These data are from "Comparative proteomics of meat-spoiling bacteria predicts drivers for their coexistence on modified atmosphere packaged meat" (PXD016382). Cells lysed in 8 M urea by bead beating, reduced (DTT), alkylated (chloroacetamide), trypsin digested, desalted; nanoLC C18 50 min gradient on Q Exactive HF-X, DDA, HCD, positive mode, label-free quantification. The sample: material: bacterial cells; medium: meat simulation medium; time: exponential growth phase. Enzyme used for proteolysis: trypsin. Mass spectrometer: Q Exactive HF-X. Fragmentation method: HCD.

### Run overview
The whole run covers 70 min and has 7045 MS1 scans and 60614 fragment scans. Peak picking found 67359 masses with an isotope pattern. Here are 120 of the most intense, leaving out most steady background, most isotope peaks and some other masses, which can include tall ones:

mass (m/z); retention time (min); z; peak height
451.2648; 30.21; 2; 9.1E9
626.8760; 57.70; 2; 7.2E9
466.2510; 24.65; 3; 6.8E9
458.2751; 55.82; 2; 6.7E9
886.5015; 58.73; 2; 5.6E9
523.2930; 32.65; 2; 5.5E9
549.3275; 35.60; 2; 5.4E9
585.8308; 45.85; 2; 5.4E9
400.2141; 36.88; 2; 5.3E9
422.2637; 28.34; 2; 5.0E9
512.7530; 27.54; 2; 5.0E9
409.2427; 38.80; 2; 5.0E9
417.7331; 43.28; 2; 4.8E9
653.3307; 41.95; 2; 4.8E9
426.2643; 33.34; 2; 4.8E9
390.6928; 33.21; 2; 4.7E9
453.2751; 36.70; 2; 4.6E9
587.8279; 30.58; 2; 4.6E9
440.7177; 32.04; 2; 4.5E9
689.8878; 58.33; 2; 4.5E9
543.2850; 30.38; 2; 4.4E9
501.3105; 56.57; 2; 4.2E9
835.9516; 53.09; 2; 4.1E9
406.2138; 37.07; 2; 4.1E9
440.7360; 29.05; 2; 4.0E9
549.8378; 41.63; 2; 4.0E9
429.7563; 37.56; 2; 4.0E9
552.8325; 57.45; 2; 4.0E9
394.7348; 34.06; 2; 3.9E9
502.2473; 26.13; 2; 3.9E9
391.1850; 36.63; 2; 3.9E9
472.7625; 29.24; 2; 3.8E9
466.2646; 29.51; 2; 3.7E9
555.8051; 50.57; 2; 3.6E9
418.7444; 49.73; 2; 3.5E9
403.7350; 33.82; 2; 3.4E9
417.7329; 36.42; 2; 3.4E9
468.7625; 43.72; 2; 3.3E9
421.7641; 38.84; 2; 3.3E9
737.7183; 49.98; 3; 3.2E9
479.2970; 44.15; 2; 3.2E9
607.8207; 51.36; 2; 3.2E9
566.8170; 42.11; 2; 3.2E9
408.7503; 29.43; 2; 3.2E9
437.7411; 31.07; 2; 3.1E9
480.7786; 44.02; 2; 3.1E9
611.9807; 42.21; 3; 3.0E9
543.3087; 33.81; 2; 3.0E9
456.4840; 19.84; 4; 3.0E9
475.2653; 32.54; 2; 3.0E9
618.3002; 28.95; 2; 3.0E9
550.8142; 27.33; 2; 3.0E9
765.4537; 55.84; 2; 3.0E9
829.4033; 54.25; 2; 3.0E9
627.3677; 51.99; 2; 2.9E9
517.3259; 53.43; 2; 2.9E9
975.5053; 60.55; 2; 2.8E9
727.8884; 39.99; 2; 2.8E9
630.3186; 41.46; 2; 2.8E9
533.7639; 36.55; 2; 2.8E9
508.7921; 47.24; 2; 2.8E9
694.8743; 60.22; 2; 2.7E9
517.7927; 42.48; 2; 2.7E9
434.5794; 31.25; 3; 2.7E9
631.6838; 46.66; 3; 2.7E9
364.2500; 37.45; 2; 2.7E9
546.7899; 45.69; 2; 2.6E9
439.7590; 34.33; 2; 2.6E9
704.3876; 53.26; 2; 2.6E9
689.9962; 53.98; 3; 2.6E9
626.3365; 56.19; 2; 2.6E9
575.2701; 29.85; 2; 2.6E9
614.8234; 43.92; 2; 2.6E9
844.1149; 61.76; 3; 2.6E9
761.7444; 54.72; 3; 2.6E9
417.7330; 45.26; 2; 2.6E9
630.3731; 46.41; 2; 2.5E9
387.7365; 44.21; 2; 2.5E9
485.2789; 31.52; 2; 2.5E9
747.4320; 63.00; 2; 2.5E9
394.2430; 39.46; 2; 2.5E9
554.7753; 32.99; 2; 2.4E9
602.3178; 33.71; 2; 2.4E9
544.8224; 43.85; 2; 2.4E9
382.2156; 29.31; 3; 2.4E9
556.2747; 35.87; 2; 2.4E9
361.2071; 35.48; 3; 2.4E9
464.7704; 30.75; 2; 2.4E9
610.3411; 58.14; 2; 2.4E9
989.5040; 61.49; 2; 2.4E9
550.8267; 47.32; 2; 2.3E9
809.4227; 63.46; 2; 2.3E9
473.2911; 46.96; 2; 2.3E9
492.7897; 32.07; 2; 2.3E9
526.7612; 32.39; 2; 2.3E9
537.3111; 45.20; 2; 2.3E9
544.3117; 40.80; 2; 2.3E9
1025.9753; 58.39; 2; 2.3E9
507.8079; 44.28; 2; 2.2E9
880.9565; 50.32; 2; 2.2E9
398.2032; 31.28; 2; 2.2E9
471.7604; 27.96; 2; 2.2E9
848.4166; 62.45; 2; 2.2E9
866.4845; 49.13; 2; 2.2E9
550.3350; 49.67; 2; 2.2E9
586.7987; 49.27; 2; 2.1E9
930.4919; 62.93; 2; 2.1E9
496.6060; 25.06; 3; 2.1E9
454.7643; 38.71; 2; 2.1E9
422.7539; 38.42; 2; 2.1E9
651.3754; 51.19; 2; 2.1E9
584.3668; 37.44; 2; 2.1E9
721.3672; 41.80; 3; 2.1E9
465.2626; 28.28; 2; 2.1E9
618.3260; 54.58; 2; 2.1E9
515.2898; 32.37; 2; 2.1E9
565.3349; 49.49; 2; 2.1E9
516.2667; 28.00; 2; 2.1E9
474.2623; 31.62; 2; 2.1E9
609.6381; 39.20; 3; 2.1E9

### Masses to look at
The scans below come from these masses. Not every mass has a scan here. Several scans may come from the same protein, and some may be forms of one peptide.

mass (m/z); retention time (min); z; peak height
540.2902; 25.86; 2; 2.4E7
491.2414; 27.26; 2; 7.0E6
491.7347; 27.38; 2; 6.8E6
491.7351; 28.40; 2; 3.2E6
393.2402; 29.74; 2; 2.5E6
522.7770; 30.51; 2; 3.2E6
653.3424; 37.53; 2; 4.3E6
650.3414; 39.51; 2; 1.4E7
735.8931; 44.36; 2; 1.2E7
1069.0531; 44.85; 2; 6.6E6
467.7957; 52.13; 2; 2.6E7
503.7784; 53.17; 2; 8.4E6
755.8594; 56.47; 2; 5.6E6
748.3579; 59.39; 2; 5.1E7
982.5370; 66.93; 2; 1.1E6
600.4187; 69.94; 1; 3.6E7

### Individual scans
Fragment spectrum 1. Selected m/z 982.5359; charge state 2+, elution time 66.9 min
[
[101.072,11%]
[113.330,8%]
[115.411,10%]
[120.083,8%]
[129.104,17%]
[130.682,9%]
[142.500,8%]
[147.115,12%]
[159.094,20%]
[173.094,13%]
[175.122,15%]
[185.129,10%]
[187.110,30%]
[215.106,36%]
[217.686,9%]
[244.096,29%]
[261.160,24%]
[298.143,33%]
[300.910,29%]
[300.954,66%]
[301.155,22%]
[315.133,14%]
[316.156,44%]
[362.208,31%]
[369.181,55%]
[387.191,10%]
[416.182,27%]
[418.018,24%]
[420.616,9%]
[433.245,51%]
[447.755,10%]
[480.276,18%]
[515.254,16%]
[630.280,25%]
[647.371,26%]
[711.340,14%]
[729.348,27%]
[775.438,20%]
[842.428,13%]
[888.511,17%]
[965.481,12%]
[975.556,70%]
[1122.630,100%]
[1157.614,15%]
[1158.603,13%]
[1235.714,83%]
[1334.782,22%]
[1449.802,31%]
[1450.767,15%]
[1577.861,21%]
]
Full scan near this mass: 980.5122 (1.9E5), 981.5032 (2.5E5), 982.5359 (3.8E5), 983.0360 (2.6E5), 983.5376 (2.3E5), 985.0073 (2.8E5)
Peptide candidates:
* DVTAQDVLFSLQTLATNK (99%)
Ions assigned: 101.072 [Imm-Q], 120.083 [Imm-F], 129.104 [y1-H2O+], 147.115 [y1+], 173.094 [TA internal], 185.129 [LA internal], 187.110 [a2+], 215.106 [b2+], 244.096 [QD internal], 261.160 [y2+], 298.143 [b3-H2O+], 301.155 [TAQ internal], 315.133 [AQD internal], 316.156 [b3+], 362.208 [y3+], 369.181 [b4-H2O+], 387.191 [b4+], 416.182 [TAQD internal], 433.245 [y4+], 515.254 [b5+], 630.280 [b6+], 647.371 [y6+], 711.340 [b7-H2O+], 729.348 [b7+], 775.438 [y7+], 842.428 [b8+], 888.511 [y8+], 975.556 [y9+], 1122.630 [y10+], 1235.714 [y11+], 1334.782 [y12+], 1449.802 [y13+], 1577.861 [y14+]

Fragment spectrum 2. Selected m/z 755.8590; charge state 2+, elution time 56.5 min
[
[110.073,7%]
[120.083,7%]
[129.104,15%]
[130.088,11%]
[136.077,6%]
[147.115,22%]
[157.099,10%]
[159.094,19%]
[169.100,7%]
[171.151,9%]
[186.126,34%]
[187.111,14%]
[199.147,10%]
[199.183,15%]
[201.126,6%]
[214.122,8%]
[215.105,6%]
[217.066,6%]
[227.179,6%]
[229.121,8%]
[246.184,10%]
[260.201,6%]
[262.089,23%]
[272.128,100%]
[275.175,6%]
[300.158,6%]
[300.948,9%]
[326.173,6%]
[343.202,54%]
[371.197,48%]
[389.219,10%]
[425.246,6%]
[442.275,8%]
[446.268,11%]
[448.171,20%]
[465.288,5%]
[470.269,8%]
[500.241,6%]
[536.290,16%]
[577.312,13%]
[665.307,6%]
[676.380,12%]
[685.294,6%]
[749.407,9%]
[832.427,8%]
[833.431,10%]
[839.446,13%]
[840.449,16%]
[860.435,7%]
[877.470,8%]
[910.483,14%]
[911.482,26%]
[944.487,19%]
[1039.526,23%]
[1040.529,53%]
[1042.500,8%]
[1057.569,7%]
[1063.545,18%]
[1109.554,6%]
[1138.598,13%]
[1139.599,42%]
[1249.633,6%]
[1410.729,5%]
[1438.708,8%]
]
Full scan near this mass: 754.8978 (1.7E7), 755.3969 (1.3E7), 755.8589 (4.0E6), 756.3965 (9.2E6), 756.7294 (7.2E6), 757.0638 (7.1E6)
Peptide candidates:
* M[Oxidation]NWWQNVFNQK (99%)
Ions assigned: 120.083 [Imm-F], 129.104 [y1-H2O+], 130.088 [y1-NH3+], 147.115 [y1+], 159.094 [Imm-W], 262.089 [b2+], 275.175 [y2+], 389.219 [y3+], 448.171 [b3+], 536.290 [y4+], 749.407 [y6+], 860.435 [y7-NH3+], 877.470 [y7+], 1063.545 [y8+], 1249.633 [y9+]
Likely interfering peptide: VGDVVEAYVMAEVK (2+, m/z 754.90): 157.099 [b2+], 246.184 [y2+], 272.128 [b3+], 371.197 [b4+], 446.268 [y4+], 470.269 [b5+], 577.312 [y5+], 676.380 [y6+], 839.446 [y7+], 910.483 [y8+], 1039.526 [y9+], 1138.598 [y10+]

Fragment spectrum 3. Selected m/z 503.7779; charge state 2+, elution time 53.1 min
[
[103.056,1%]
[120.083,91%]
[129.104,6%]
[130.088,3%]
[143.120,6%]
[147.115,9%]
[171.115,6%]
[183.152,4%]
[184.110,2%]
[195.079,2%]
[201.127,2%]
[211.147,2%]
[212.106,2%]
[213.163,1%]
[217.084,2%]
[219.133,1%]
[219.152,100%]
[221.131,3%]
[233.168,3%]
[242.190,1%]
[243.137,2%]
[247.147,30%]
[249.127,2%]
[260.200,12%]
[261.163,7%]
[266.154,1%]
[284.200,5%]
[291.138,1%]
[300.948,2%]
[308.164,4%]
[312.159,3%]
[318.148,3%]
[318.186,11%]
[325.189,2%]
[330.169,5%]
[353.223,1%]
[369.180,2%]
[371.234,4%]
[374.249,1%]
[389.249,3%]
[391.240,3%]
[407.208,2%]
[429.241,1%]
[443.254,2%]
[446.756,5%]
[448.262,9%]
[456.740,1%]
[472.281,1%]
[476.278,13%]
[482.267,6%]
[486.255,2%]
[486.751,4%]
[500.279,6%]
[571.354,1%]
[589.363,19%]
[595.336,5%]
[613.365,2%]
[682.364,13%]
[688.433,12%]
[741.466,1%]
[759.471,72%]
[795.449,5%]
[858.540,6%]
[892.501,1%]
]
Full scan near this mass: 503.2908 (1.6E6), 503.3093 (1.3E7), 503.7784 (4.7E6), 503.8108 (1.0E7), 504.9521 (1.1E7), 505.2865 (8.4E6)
Peptide candidates:
* NPLSFGPFK (99%)
Ions assigned: 120.083 [Imm-F], 129.104 [y1-H2O+], 130.088 [y1-NH3+], 147.115 [y1+], 184.110 [a2+], 195.079 [b2-NH3+], 212.106 [b2+], 308.164 [b3-NH3+], 325.189 [b3+], 391.240 [y3+], 446.756 [y8++], 448.262 [y4+], 595.336 [y5+], 682.364 [y6+], 795.449 [y7+], 892.501 [y8+]
Likely interfering peptide: FVAVLSELK (2+, m/z 503.31): 247.147 [b2+], 260.200 [y2+], 318.186 [b3+], 476.278 [y4+], 589.363 [y5+], 688.433 [y6+], 759.471 [y7+], 858.540 [y8+]

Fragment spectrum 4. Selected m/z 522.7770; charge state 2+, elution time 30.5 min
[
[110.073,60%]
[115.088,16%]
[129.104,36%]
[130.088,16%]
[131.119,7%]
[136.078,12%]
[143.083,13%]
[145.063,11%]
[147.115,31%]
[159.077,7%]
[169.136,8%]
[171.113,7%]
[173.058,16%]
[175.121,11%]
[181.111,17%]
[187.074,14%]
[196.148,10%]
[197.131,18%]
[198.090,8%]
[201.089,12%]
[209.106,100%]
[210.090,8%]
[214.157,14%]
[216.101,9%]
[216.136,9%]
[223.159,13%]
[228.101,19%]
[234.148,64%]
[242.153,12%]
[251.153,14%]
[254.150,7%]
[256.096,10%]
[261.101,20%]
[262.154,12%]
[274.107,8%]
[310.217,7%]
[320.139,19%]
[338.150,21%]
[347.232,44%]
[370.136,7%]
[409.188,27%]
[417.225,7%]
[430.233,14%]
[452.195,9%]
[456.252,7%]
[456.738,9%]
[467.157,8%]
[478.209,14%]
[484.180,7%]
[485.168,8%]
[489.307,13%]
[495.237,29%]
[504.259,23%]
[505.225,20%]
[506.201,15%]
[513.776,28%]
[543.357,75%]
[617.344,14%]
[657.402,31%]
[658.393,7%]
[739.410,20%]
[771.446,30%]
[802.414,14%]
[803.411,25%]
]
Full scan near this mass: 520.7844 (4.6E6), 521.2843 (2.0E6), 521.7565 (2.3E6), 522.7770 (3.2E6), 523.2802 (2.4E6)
Peptide candidates:
* DGTNNPVLSK (99%)
Ions assigned: 129.104 [y1-H2O+], 130.088 [y1-NH3+], 145.063 [a2+], 147.115 [y1+], 173.058 [b2+], 216.136 [y2-H2O+], 234.148 [y2+], 256.096 [b3-H2O+], 274.107 [b3+], 310.217 [PVL internal], 347.232 [y3+], 370.136 [b4-H2O+], 484.180 [b5-H2O+], 485.168 [b5-NH3+], 513.776 [prec-H2O++], 543.357 [y5+], 657.402 [y6+], 771.446 [y7+]

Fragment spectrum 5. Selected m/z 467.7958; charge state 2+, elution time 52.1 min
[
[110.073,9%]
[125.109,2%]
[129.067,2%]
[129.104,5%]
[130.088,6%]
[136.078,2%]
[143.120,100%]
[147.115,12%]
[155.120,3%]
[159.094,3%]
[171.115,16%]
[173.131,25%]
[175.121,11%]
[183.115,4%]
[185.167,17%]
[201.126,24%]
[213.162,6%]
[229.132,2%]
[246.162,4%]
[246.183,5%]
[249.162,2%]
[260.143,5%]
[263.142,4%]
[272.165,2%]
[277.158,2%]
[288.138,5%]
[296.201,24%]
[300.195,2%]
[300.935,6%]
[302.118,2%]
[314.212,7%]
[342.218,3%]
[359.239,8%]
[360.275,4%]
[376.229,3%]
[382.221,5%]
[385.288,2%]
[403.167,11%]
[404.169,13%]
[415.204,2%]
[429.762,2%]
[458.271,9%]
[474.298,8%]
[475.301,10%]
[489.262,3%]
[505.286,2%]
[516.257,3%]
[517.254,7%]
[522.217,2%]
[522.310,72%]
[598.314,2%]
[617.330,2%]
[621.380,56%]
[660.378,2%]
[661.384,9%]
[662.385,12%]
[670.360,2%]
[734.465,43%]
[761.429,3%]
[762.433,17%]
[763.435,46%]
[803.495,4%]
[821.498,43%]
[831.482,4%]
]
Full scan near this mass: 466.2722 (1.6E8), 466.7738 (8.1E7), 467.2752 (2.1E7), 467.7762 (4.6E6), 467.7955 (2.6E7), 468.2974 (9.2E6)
Peptide candidates:
* LSLVYLAR (99%)
Ions assigned: 136.078 [Imm-Y], 173.131 [a2+], 175.121 [y1+], 183.115 [b2-H2O+], 185.167 [LV-CO internal], 201.126 [b2+], 213.162 [LV internal], 229.132 [y2-NH3+], 246.162 [y2+], 249.162 [YL-CO internal], 263.142 [VY internal], 277.158 [YL internal], 296.201 [b3-H2O+], 300.195 [SLV internal], 314.212 [b3+], 342.218 [y3-NH3+], 376.229 [LVY internal], 505.286 [y4-NH3+], 522.310 [y4+], 621.380 [y5+], 734.465 [y6+], 803.495 [y7-H2O+], 821.498 [y7+]
Likely interfering peptide: GITWDLVK (2+, m/z 466.27): 147.115 [y1+], 171.115 [b2+], 246.183 [y2+], 272.165 [b3+], 474.298 [y4+], 660.378 [y5+], 761.429 [y6+]

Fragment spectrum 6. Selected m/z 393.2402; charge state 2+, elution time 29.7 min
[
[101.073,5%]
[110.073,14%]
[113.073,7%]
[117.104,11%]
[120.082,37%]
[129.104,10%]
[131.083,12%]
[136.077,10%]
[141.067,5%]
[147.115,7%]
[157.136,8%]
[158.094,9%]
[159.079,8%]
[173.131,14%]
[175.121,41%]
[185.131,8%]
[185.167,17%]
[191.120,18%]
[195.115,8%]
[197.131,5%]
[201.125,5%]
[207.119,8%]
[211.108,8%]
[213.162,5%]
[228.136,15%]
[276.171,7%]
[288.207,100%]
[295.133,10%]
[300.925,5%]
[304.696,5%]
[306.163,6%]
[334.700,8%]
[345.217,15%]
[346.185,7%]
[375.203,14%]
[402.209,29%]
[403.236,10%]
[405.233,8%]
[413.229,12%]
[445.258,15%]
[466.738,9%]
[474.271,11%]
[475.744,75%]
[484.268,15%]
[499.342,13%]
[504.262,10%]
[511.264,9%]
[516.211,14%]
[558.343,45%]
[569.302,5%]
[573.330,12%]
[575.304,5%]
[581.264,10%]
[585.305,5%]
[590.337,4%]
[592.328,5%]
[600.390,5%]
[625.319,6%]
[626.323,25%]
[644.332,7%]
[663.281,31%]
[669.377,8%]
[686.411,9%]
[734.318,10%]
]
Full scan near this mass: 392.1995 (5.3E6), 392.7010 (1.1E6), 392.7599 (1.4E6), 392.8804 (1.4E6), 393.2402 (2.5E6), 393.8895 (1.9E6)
Peptide candidates:
* VQLVNGR (65%)
Ions assigned: 101.073 [Imm-Q], 158.094 [y1-NH3+], 175.121 [y1+], 211.108 [b2-NH3+], 228.136 [b2+], 346.185 [y3+], 445.258 [y4+], 558.343 [y5+], 669.377 [y6-NH3+]
Likely interfering peptide: ARFEAQVAER (3+, m/z 392.88): 375.203 [y3+], 474.271 [y4+], 504.262 [b4+], 575.304 [b5+]

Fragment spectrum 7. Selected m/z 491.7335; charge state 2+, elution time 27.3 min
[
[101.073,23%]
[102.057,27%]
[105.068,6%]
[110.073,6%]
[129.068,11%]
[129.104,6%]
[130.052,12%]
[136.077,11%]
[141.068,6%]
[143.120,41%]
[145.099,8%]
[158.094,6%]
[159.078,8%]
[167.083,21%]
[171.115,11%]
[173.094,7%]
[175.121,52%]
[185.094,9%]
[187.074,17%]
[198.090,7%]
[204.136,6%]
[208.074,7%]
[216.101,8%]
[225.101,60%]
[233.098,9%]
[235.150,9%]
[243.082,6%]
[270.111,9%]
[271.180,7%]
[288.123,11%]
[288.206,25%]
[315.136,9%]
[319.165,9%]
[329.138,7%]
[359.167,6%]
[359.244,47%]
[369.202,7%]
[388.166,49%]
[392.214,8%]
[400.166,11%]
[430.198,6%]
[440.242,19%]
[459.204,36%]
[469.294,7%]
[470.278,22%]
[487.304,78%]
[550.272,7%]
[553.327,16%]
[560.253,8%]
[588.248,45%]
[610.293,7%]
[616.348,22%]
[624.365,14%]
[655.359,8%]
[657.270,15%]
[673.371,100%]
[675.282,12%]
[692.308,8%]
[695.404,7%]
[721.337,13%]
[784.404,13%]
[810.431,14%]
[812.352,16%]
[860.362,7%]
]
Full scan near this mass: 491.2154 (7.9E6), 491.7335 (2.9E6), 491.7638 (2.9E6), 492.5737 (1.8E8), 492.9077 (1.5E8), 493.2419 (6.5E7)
Peptide candidates:
* GLSDYQN[Deamidated]GK (55%)
Ions assigned: 101.073 [Imm-Q], 129.104 [y1-H2O+], 136.077 [Imm-Y], 143.120 [a2+], 171.115 [b2+], 204.136 [y2+], 319.165 [y3+], 430.198 [y4-NH3+], 610.293 [y5+], 812.352 [y7+]

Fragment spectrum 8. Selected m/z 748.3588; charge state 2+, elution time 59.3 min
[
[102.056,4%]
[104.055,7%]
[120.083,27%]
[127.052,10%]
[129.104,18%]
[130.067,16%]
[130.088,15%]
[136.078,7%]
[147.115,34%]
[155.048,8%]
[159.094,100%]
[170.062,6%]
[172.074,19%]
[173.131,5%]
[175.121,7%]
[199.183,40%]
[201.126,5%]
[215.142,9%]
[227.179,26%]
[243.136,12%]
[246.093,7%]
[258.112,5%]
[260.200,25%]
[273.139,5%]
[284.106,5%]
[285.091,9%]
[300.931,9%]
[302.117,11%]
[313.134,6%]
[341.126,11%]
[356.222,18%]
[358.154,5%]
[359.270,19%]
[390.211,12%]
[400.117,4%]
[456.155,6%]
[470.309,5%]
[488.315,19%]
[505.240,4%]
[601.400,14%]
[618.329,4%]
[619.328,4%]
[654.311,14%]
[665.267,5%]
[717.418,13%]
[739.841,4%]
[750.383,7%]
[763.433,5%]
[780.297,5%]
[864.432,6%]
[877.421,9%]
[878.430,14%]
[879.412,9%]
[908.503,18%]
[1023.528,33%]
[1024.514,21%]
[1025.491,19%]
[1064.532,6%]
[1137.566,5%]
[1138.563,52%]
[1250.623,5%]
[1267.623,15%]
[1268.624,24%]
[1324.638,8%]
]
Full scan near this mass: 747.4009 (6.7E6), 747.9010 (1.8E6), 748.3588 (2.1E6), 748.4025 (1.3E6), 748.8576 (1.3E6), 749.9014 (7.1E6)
Peptide candidates:
* MNWWQN[Deamidated]VFNQK (40%)
* MNWWQNVFN[Deamidated]QK (5%)
* MNWWQNVFNQ[Deamidated]K (5%)
Localization is not certain.
Ions assigned under the best match: 104.055 [Imm-M], 120.083 [Imm-F], 129.104 [y1-H2O+], 130.088 [y1-NH3+], 147.115 [y1+], 159.094 [Imm-W], 246.093 [b2+], 618.329 [y5-NH3+], 739.841 [prec-NH3++], 750.383 [y6+], 878.430 [y7+], 1064.532 [y8+], 1250.623 [y9+]

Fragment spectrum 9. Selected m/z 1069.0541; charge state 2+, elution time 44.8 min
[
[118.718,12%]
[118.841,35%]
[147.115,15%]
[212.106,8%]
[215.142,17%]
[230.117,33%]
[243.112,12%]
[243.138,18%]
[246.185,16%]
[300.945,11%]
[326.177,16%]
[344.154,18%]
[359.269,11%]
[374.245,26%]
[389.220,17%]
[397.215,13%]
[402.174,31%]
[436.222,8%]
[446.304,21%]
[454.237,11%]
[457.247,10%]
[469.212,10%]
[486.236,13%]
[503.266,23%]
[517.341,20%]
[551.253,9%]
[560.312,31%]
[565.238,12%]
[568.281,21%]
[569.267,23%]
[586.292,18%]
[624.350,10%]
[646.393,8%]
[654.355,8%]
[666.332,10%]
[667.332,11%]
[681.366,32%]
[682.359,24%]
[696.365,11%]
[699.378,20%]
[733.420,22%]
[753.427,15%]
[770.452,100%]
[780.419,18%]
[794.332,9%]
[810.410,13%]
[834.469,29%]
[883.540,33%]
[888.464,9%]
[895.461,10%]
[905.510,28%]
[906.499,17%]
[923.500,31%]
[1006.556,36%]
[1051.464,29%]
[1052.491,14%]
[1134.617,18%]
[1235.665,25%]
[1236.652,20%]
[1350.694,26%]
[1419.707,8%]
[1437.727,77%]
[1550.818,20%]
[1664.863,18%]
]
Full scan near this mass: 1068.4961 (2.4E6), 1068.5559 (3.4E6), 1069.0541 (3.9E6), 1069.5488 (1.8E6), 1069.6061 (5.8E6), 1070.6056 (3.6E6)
Peptide candidates:
* ELTQNLSDTQTATSEASLVK selected as M+1 (99%)
Ions assigned: 147.115 [y1+], 212.106 [TQ-H2O internal], 215.142 [a2+], 230.117 [TQ internal], 243.112 [QN internal], 243.138 [b2+], 246.185 [y2+], 326.177 [b3-H2O+], 359.269 [y3+], 446.304 [y4+], 454.237 [b4-H2O+], 457.247 [LTQN internal], 517.341 [y5+], 568.281 [b5-H2O+], 569.267 [b5-NH3+], 586.292 [b5+], 667.332 [y13-NH3++], 681.366 [b6-H2O+], 699.378 [b6+], 733.420 [y7+], 834.469 [y8+], 905.510 [y9+], 1006.556 [y10+], 1134.617 [y11+], 1235.665 [y12+], 1350.694 [y13+], 1419.707 [y14-H2O+], 1437.727 [y14+], 1550.818 [y15+], 1664.863 [y16+]

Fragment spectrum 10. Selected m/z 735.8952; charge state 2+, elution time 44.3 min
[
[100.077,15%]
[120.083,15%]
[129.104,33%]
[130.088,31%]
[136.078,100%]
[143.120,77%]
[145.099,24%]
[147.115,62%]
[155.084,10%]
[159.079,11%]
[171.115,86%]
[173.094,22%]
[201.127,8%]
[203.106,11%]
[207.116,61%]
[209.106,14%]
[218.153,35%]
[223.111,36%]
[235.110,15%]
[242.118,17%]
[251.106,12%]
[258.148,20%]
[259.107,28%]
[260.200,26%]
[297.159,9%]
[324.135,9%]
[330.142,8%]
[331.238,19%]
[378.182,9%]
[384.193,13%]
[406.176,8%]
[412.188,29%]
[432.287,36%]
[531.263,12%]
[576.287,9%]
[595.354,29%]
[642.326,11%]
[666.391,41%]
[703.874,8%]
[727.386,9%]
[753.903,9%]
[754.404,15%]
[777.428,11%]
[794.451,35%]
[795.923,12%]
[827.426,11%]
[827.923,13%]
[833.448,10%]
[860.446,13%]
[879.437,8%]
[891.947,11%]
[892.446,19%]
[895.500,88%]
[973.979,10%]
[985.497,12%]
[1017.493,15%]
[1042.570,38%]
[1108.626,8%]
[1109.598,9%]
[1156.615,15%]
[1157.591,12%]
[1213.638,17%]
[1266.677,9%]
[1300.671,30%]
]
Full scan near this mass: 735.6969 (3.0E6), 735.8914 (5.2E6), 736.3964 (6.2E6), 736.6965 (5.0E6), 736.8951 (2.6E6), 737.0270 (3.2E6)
Peptide candidates:
* VASGNFTQAYTAIK (99%)
Ions assigned: 120.083 [Imm-F], 129.104 [y1-H2O+], 130.088 [y1-NH3+], 136.078 [Imm-Y], 143.120 [a2+], 145.099 [TA-CO internal], 147.115 [y1+], 155.084 [TA-H2O internal], 159.079 [AS internal], 171.115 [b2+], 173.094 [TA internal], 207.116 [AY-CO internal], 235.110 [AY internal], 258.148 [b3+], 259.107 [SGN internal], 260.200 [y2+], 297.159 [b4-H2O+], 331.238 [y3+], 406.176 [SGNF internal], 412.188 [b5-NH3+], 432.287 [y4+], 576.287 [b6+], 595.354 [y5+], 642.326 [y12-NH3++], 666.391 [y6+], 727.386 [prec-NH3++], 777.428 [y7-NH3+], 794.451 [y7+], 895.500 [y8+], 1042.570 [y9+], 1156.615 [y10+], 1213.638 [y11+], 1300.671 [y12+]

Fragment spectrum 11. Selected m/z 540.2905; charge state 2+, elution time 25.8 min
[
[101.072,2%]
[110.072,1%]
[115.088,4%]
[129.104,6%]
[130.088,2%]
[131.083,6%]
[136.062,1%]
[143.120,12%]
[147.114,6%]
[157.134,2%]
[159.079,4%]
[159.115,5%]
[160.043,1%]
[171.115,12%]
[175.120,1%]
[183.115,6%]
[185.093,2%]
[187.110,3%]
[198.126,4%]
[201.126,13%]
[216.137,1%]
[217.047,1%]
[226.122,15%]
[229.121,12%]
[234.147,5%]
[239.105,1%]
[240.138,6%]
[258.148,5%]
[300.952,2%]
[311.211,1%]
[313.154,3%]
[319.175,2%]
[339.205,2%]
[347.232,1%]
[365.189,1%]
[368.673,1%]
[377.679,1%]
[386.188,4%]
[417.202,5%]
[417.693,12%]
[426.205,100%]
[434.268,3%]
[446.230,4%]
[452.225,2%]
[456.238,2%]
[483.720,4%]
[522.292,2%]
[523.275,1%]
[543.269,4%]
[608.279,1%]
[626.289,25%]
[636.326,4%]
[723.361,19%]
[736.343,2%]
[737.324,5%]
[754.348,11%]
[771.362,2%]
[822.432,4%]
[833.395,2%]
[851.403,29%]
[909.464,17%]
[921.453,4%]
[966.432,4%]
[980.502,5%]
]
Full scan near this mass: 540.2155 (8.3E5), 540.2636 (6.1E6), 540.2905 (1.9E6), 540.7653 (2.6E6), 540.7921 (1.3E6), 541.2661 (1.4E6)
Peptide candidates:
* VASVSSDSTVK (99%)
Ions assigned: 129.104 [y1-H2O+], 130.088 [y1-NH3+], 143.120 [a2+], 147.114 [y1+], 171.115 [b2+], 240.138 [b3-H2O+], 258.148 [b3+], 339.205 [b4-H2O+], 347.232 [y3+], 434.268 [y4+], 446.230 [y9-H2O++], 636.326 [y6+], 723.361 [y7+], 822.432 [y8+], 909.464 [y9+], 980.502 [y10+]

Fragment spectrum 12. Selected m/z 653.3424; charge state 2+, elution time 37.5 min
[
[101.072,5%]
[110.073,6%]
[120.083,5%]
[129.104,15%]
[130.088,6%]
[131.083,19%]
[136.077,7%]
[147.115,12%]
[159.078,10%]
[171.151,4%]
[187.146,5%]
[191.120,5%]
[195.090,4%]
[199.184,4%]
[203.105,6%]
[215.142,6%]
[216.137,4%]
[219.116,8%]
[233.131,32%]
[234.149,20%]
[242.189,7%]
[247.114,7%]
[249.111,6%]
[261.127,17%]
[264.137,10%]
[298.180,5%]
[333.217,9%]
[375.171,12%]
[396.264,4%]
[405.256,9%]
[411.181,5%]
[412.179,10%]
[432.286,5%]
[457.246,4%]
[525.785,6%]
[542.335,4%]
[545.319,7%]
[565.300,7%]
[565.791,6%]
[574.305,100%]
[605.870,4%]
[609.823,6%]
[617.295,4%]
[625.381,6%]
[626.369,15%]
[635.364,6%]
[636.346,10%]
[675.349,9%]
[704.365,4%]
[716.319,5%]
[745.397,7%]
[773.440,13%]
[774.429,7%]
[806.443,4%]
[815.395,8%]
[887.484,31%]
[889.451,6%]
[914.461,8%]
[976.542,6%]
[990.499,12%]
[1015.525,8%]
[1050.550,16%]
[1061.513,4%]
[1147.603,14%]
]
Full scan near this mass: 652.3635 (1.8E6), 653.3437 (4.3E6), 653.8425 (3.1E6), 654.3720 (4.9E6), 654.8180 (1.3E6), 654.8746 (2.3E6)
Peptide candidates:
* SAPYNFGHVVSK (99%)
Ions assigned: 110.073 [Imm-H], 120.083 [Imm-F], 129.104 [y1-H2O+], 130.088 [y1-NH3+], 131.083 [a2+], 136.077 [Imm-Y], 147.115 [y1+], 159.078 [b2+], 195.090 [GH internal], 216.137 [y2-H2O+], 233.131 [PY-CO internal], 234.149 [y2+], 261.127 [PY internal], 333.217 [y3+], 375.171 [PYN internal], 432.286 [y4+], 565.300 [y10-H2O++], 565.791 [y10-NH3++], 574.305 [y10++], 609.823 [y11++], 626.369 [y6+], 716.319 [PYNFGH internal], 773.440 [y7+], 887.484 [y8+], 1050.550 [y9+], 1147.603 [y10+]

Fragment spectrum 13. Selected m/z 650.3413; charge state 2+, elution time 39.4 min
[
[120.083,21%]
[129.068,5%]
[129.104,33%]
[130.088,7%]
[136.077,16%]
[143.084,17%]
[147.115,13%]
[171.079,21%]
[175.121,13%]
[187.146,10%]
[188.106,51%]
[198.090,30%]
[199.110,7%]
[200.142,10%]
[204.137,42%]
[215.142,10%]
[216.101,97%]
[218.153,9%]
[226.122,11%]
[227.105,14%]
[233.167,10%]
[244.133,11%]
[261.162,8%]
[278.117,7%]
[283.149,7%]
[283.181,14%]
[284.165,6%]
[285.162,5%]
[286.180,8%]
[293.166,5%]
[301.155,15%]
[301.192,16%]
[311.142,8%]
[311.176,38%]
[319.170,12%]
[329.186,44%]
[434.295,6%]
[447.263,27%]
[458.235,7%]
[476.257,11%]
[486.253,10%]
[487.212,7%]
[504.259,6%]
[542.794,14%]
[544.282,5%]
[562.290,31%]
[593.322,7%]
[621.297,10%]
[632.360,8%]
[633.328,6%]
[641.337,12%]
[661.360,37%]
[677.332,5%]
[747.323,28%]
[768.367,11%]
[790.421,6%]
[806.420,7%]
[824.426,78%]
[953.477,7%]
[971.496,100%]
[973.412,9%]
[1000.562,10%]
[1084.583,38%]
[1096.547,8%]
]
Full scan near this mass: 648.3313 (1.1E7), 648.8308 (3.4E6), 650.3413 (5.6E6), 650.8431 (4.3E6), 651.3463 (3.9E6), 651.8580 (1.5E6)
Peptide candidates:
* NTLFYVDKDGK (50%)
* NTIFYVDKDGK (50%)
Mass alone cannot separate the I and L versions.
Ions assigned under the best match: 120.083 [Imm-F], 129.104 [y1-H2O+], 130.088 [y1-NH3+], 136.077 [Imm-Y], 147.115 [y1+], 187.146 [TL-CO internal], 188.106 [a2+], 198.090 [b2-H2O+], 204.137 [y2+], 215.142 [TL internal], 216.101 [b2+], 233.167 [LF-CO internal], 244.133 [DK internal], 261.162 [LF internal], 283.149 [FY-CO internal], 301.155 [y3-H2O+], 301.192 [a3+], 311.142 [FY internal], 311.176 [b3-H2O+], 319.170 [y3+], 329.186 [b3+], 447.263 [y4+], 476.257 [b4+], 486.253 [y8++], 542.794 [y9++], 544.282 [y5-H2O+], 562.290 [y5+], 593.322 [y10++], 641.337 [prec-H2O++], 661.360 [y6+], 806.420 [y7-H2O+], 824.426 [y7+], 953.477 [y8-H2O+], 971.496 [y8+], 1084.583 [y9+], 1096.547 [b9+]

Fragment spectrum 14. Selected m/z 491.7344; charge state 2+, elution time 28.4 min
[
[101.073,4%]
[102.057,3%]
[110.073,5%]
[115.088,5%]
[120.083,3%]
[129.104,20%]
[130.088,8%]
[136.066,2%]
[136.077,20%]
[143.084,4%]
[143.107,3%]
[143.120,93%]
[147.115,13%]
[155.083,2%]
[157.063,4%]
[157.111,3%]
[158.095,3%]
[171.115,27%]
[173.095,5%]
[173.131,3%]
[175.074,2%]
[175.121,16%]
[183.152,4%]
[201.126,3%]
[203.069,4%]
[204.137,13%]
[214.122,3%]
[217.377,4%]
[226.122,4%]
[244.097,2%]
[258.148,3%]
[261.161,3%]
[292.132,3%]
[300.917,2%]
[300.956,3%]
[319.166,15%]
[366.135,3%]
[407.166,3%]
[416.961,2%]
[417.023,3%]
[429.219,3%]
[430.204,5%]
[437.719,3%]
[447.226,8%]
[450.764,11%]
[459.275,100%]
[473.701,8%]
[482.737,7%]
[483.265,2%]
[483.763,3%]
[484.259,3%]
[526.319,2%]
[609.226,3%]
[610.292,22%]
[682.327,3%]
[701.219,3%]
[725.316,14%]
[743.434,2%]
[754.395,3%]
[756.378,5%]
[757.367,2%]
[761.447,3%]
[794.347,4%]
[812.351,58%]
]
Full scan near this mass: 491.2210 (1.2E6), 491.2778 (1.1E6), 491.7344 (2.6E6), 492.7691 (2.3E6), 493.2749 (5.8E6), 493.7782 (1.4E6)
Peptide candidates:
* GLSDYQN[Deamidated]GK (99%)
Ions assigned: 101.073 [Imm-Q], 129.104 [y1-H2O+], 130.088 [y1-NH3+], 136.077 [Imm-Y], 143.120 [a2+], 147.115 [y1+], 171.115 [b2+], 173.131 [LS-CO internal], 175.074 [SD-CO internal], 201.126 [LS internal], 203.069 [SD internal], 204.137 [y2+], 244.097 [QN[Deamidated] internal], 258.148 [b3+], 292.132 [YQ internal], 319.166 [y3+], 366.135 [SDY internal], 447.226 [y4+], 610.292 [y5+], 725.316 [y6+], 794.347 [y7-H2O+], 812.351 [y7+]

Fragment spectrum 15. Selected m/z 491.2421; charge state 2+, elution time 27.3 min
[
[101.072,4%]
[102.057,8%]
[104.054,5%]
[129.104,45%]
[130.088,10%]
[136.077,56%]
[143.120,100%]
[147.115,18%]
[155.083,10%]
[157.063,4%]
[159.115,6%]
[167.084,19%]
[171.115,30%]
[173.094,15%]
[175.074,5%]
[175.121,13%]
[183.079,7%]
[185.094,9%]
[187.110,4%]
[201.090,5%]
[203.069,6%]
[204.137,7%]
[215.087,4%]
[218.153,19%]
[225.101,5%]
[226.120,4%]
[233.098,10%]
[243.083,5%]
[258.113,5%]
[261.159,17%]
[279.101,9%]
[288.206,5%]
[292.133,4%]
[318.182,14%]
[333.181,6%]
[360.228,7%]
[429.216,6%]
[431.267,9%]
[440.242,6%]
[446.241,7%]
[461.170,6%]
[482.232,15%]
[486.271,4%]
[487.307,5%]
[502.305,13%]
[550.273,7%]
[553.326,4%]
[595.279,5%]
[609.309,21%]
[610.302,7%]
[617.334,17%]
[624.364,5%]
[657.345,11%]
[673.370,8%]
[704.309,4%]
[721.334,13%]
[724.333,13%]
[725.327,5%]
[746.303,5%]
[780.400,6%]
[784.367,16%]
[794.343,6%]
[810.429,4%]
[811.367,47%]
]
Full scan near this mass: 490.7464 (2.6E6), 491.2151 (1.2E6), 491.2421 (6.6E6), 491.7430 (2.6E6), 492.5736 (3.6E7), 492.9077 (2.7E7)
Against scan 14, this peptide measures about 0.98 Da lighter. Shared peaks include scan 14's b2+, y1+ and y2+. Shifted by that mass: that scan's y3+ to 318.182, y4+ to 446.241, y5+ to 609.309, y6+ to 724.333, y7+ to 811.367.
Peptide candidates:
* GLSDYQNGK (99%)
Ions assigned: 101.072 [Imm-Q], 129.104 [y1-H2O+], 130.088 [y1-NH3+], 136.077 [Imm-Y], 143.120 [a2+], 147.115 [y1+], 171.115 [b2+], 175.074 [SD-CO internal], 187.110 [y2-NH3+], 203.069 [SD internal], 204.137 [y2+], 279.101 [DY internal], 292.133 [YQ internal], 318.182 [y3+], 429.216 [y4-NH3+], 446.241 [y4+], 482.232 [prec-H2O++], 609.309 [y5+], 724.333 [y6+], 794.343 [y7-NH3+], 811.367 [y7+]

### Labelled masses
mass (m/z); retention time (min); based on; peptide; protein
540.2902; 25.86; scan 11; VASVSSDSTVK; Peptide-binding protein (A0A9Q3SZ26)
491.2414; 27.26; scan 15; GLSDYQNGK; Peptide-binding protein (A0A9Q3SZ26)
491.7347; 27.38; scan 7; GLSDYQN[Deamidated]GK (uncertain); Peptide-binding protein (A0A9Q3SZ26), if the peptide is right
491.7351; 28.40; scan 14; GLSDYQN[Deamidated]GK; Peptide-binding protein (A0A9Q3SZ26)
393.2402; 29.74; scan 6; VQLVNGR (uncertain); Peptide-binding protein (A0A9Q3SZ26), if the peptide is right
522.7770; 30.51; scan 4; DGTNNPVLSK; a variant or close relative of Peptide-binding protein (A0A9Q3SZ26)
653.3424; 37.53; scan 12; SAPYNFGHVVSK; Peptide-binding protein (A0A9Q3SZ26)
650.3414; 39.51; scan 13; NTLFYVDKDGK (I or L uncertain); Peptide-binding protein (A0A9Q3SZ26)
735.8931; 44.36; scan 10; VASGNFTQAYTAIK; a variant or close relative of Peptide-binding protein (A0A9Q3SZ26)
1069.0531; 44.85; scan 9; ELTQNLSDTQTATSEASLVK selected as M+1; a variant or close relative of Peptide-binding protein (A0A9Q3SZ26)
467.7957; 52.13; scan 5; LSLVYLAR; Peptide-binding protein (A0A9Q3SZ26)
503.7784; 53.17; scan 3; NPLSFGPFK; Peptide-binding protein (A0A9Q3SZ26)
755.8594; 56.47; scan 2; M[Oxidation]NWWQNVFNQK; Phosphotransferase system IIA component (A0ABP2B257)
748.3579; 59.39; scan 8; MNWWQN[Deamidated]VFNQK (only a guess); Phosphotransferase system IIA component (A0ABP2B257), if the peptide is right
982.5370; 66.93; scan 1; DVTAQDVLFSLQTLATNK; Peptide-binding protein (A0A9Q3SZ26)
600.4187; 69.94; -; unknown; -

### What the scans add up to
- Scans 1, 3, 4, 5, 9, 10, 11, 12, 13, 14 and 15: 10 peptides of Peptide-binding protein (KIJ12_05905, A0A9Q3SZ26) or of its close relatives. Scans 6 and 7 may belong here too.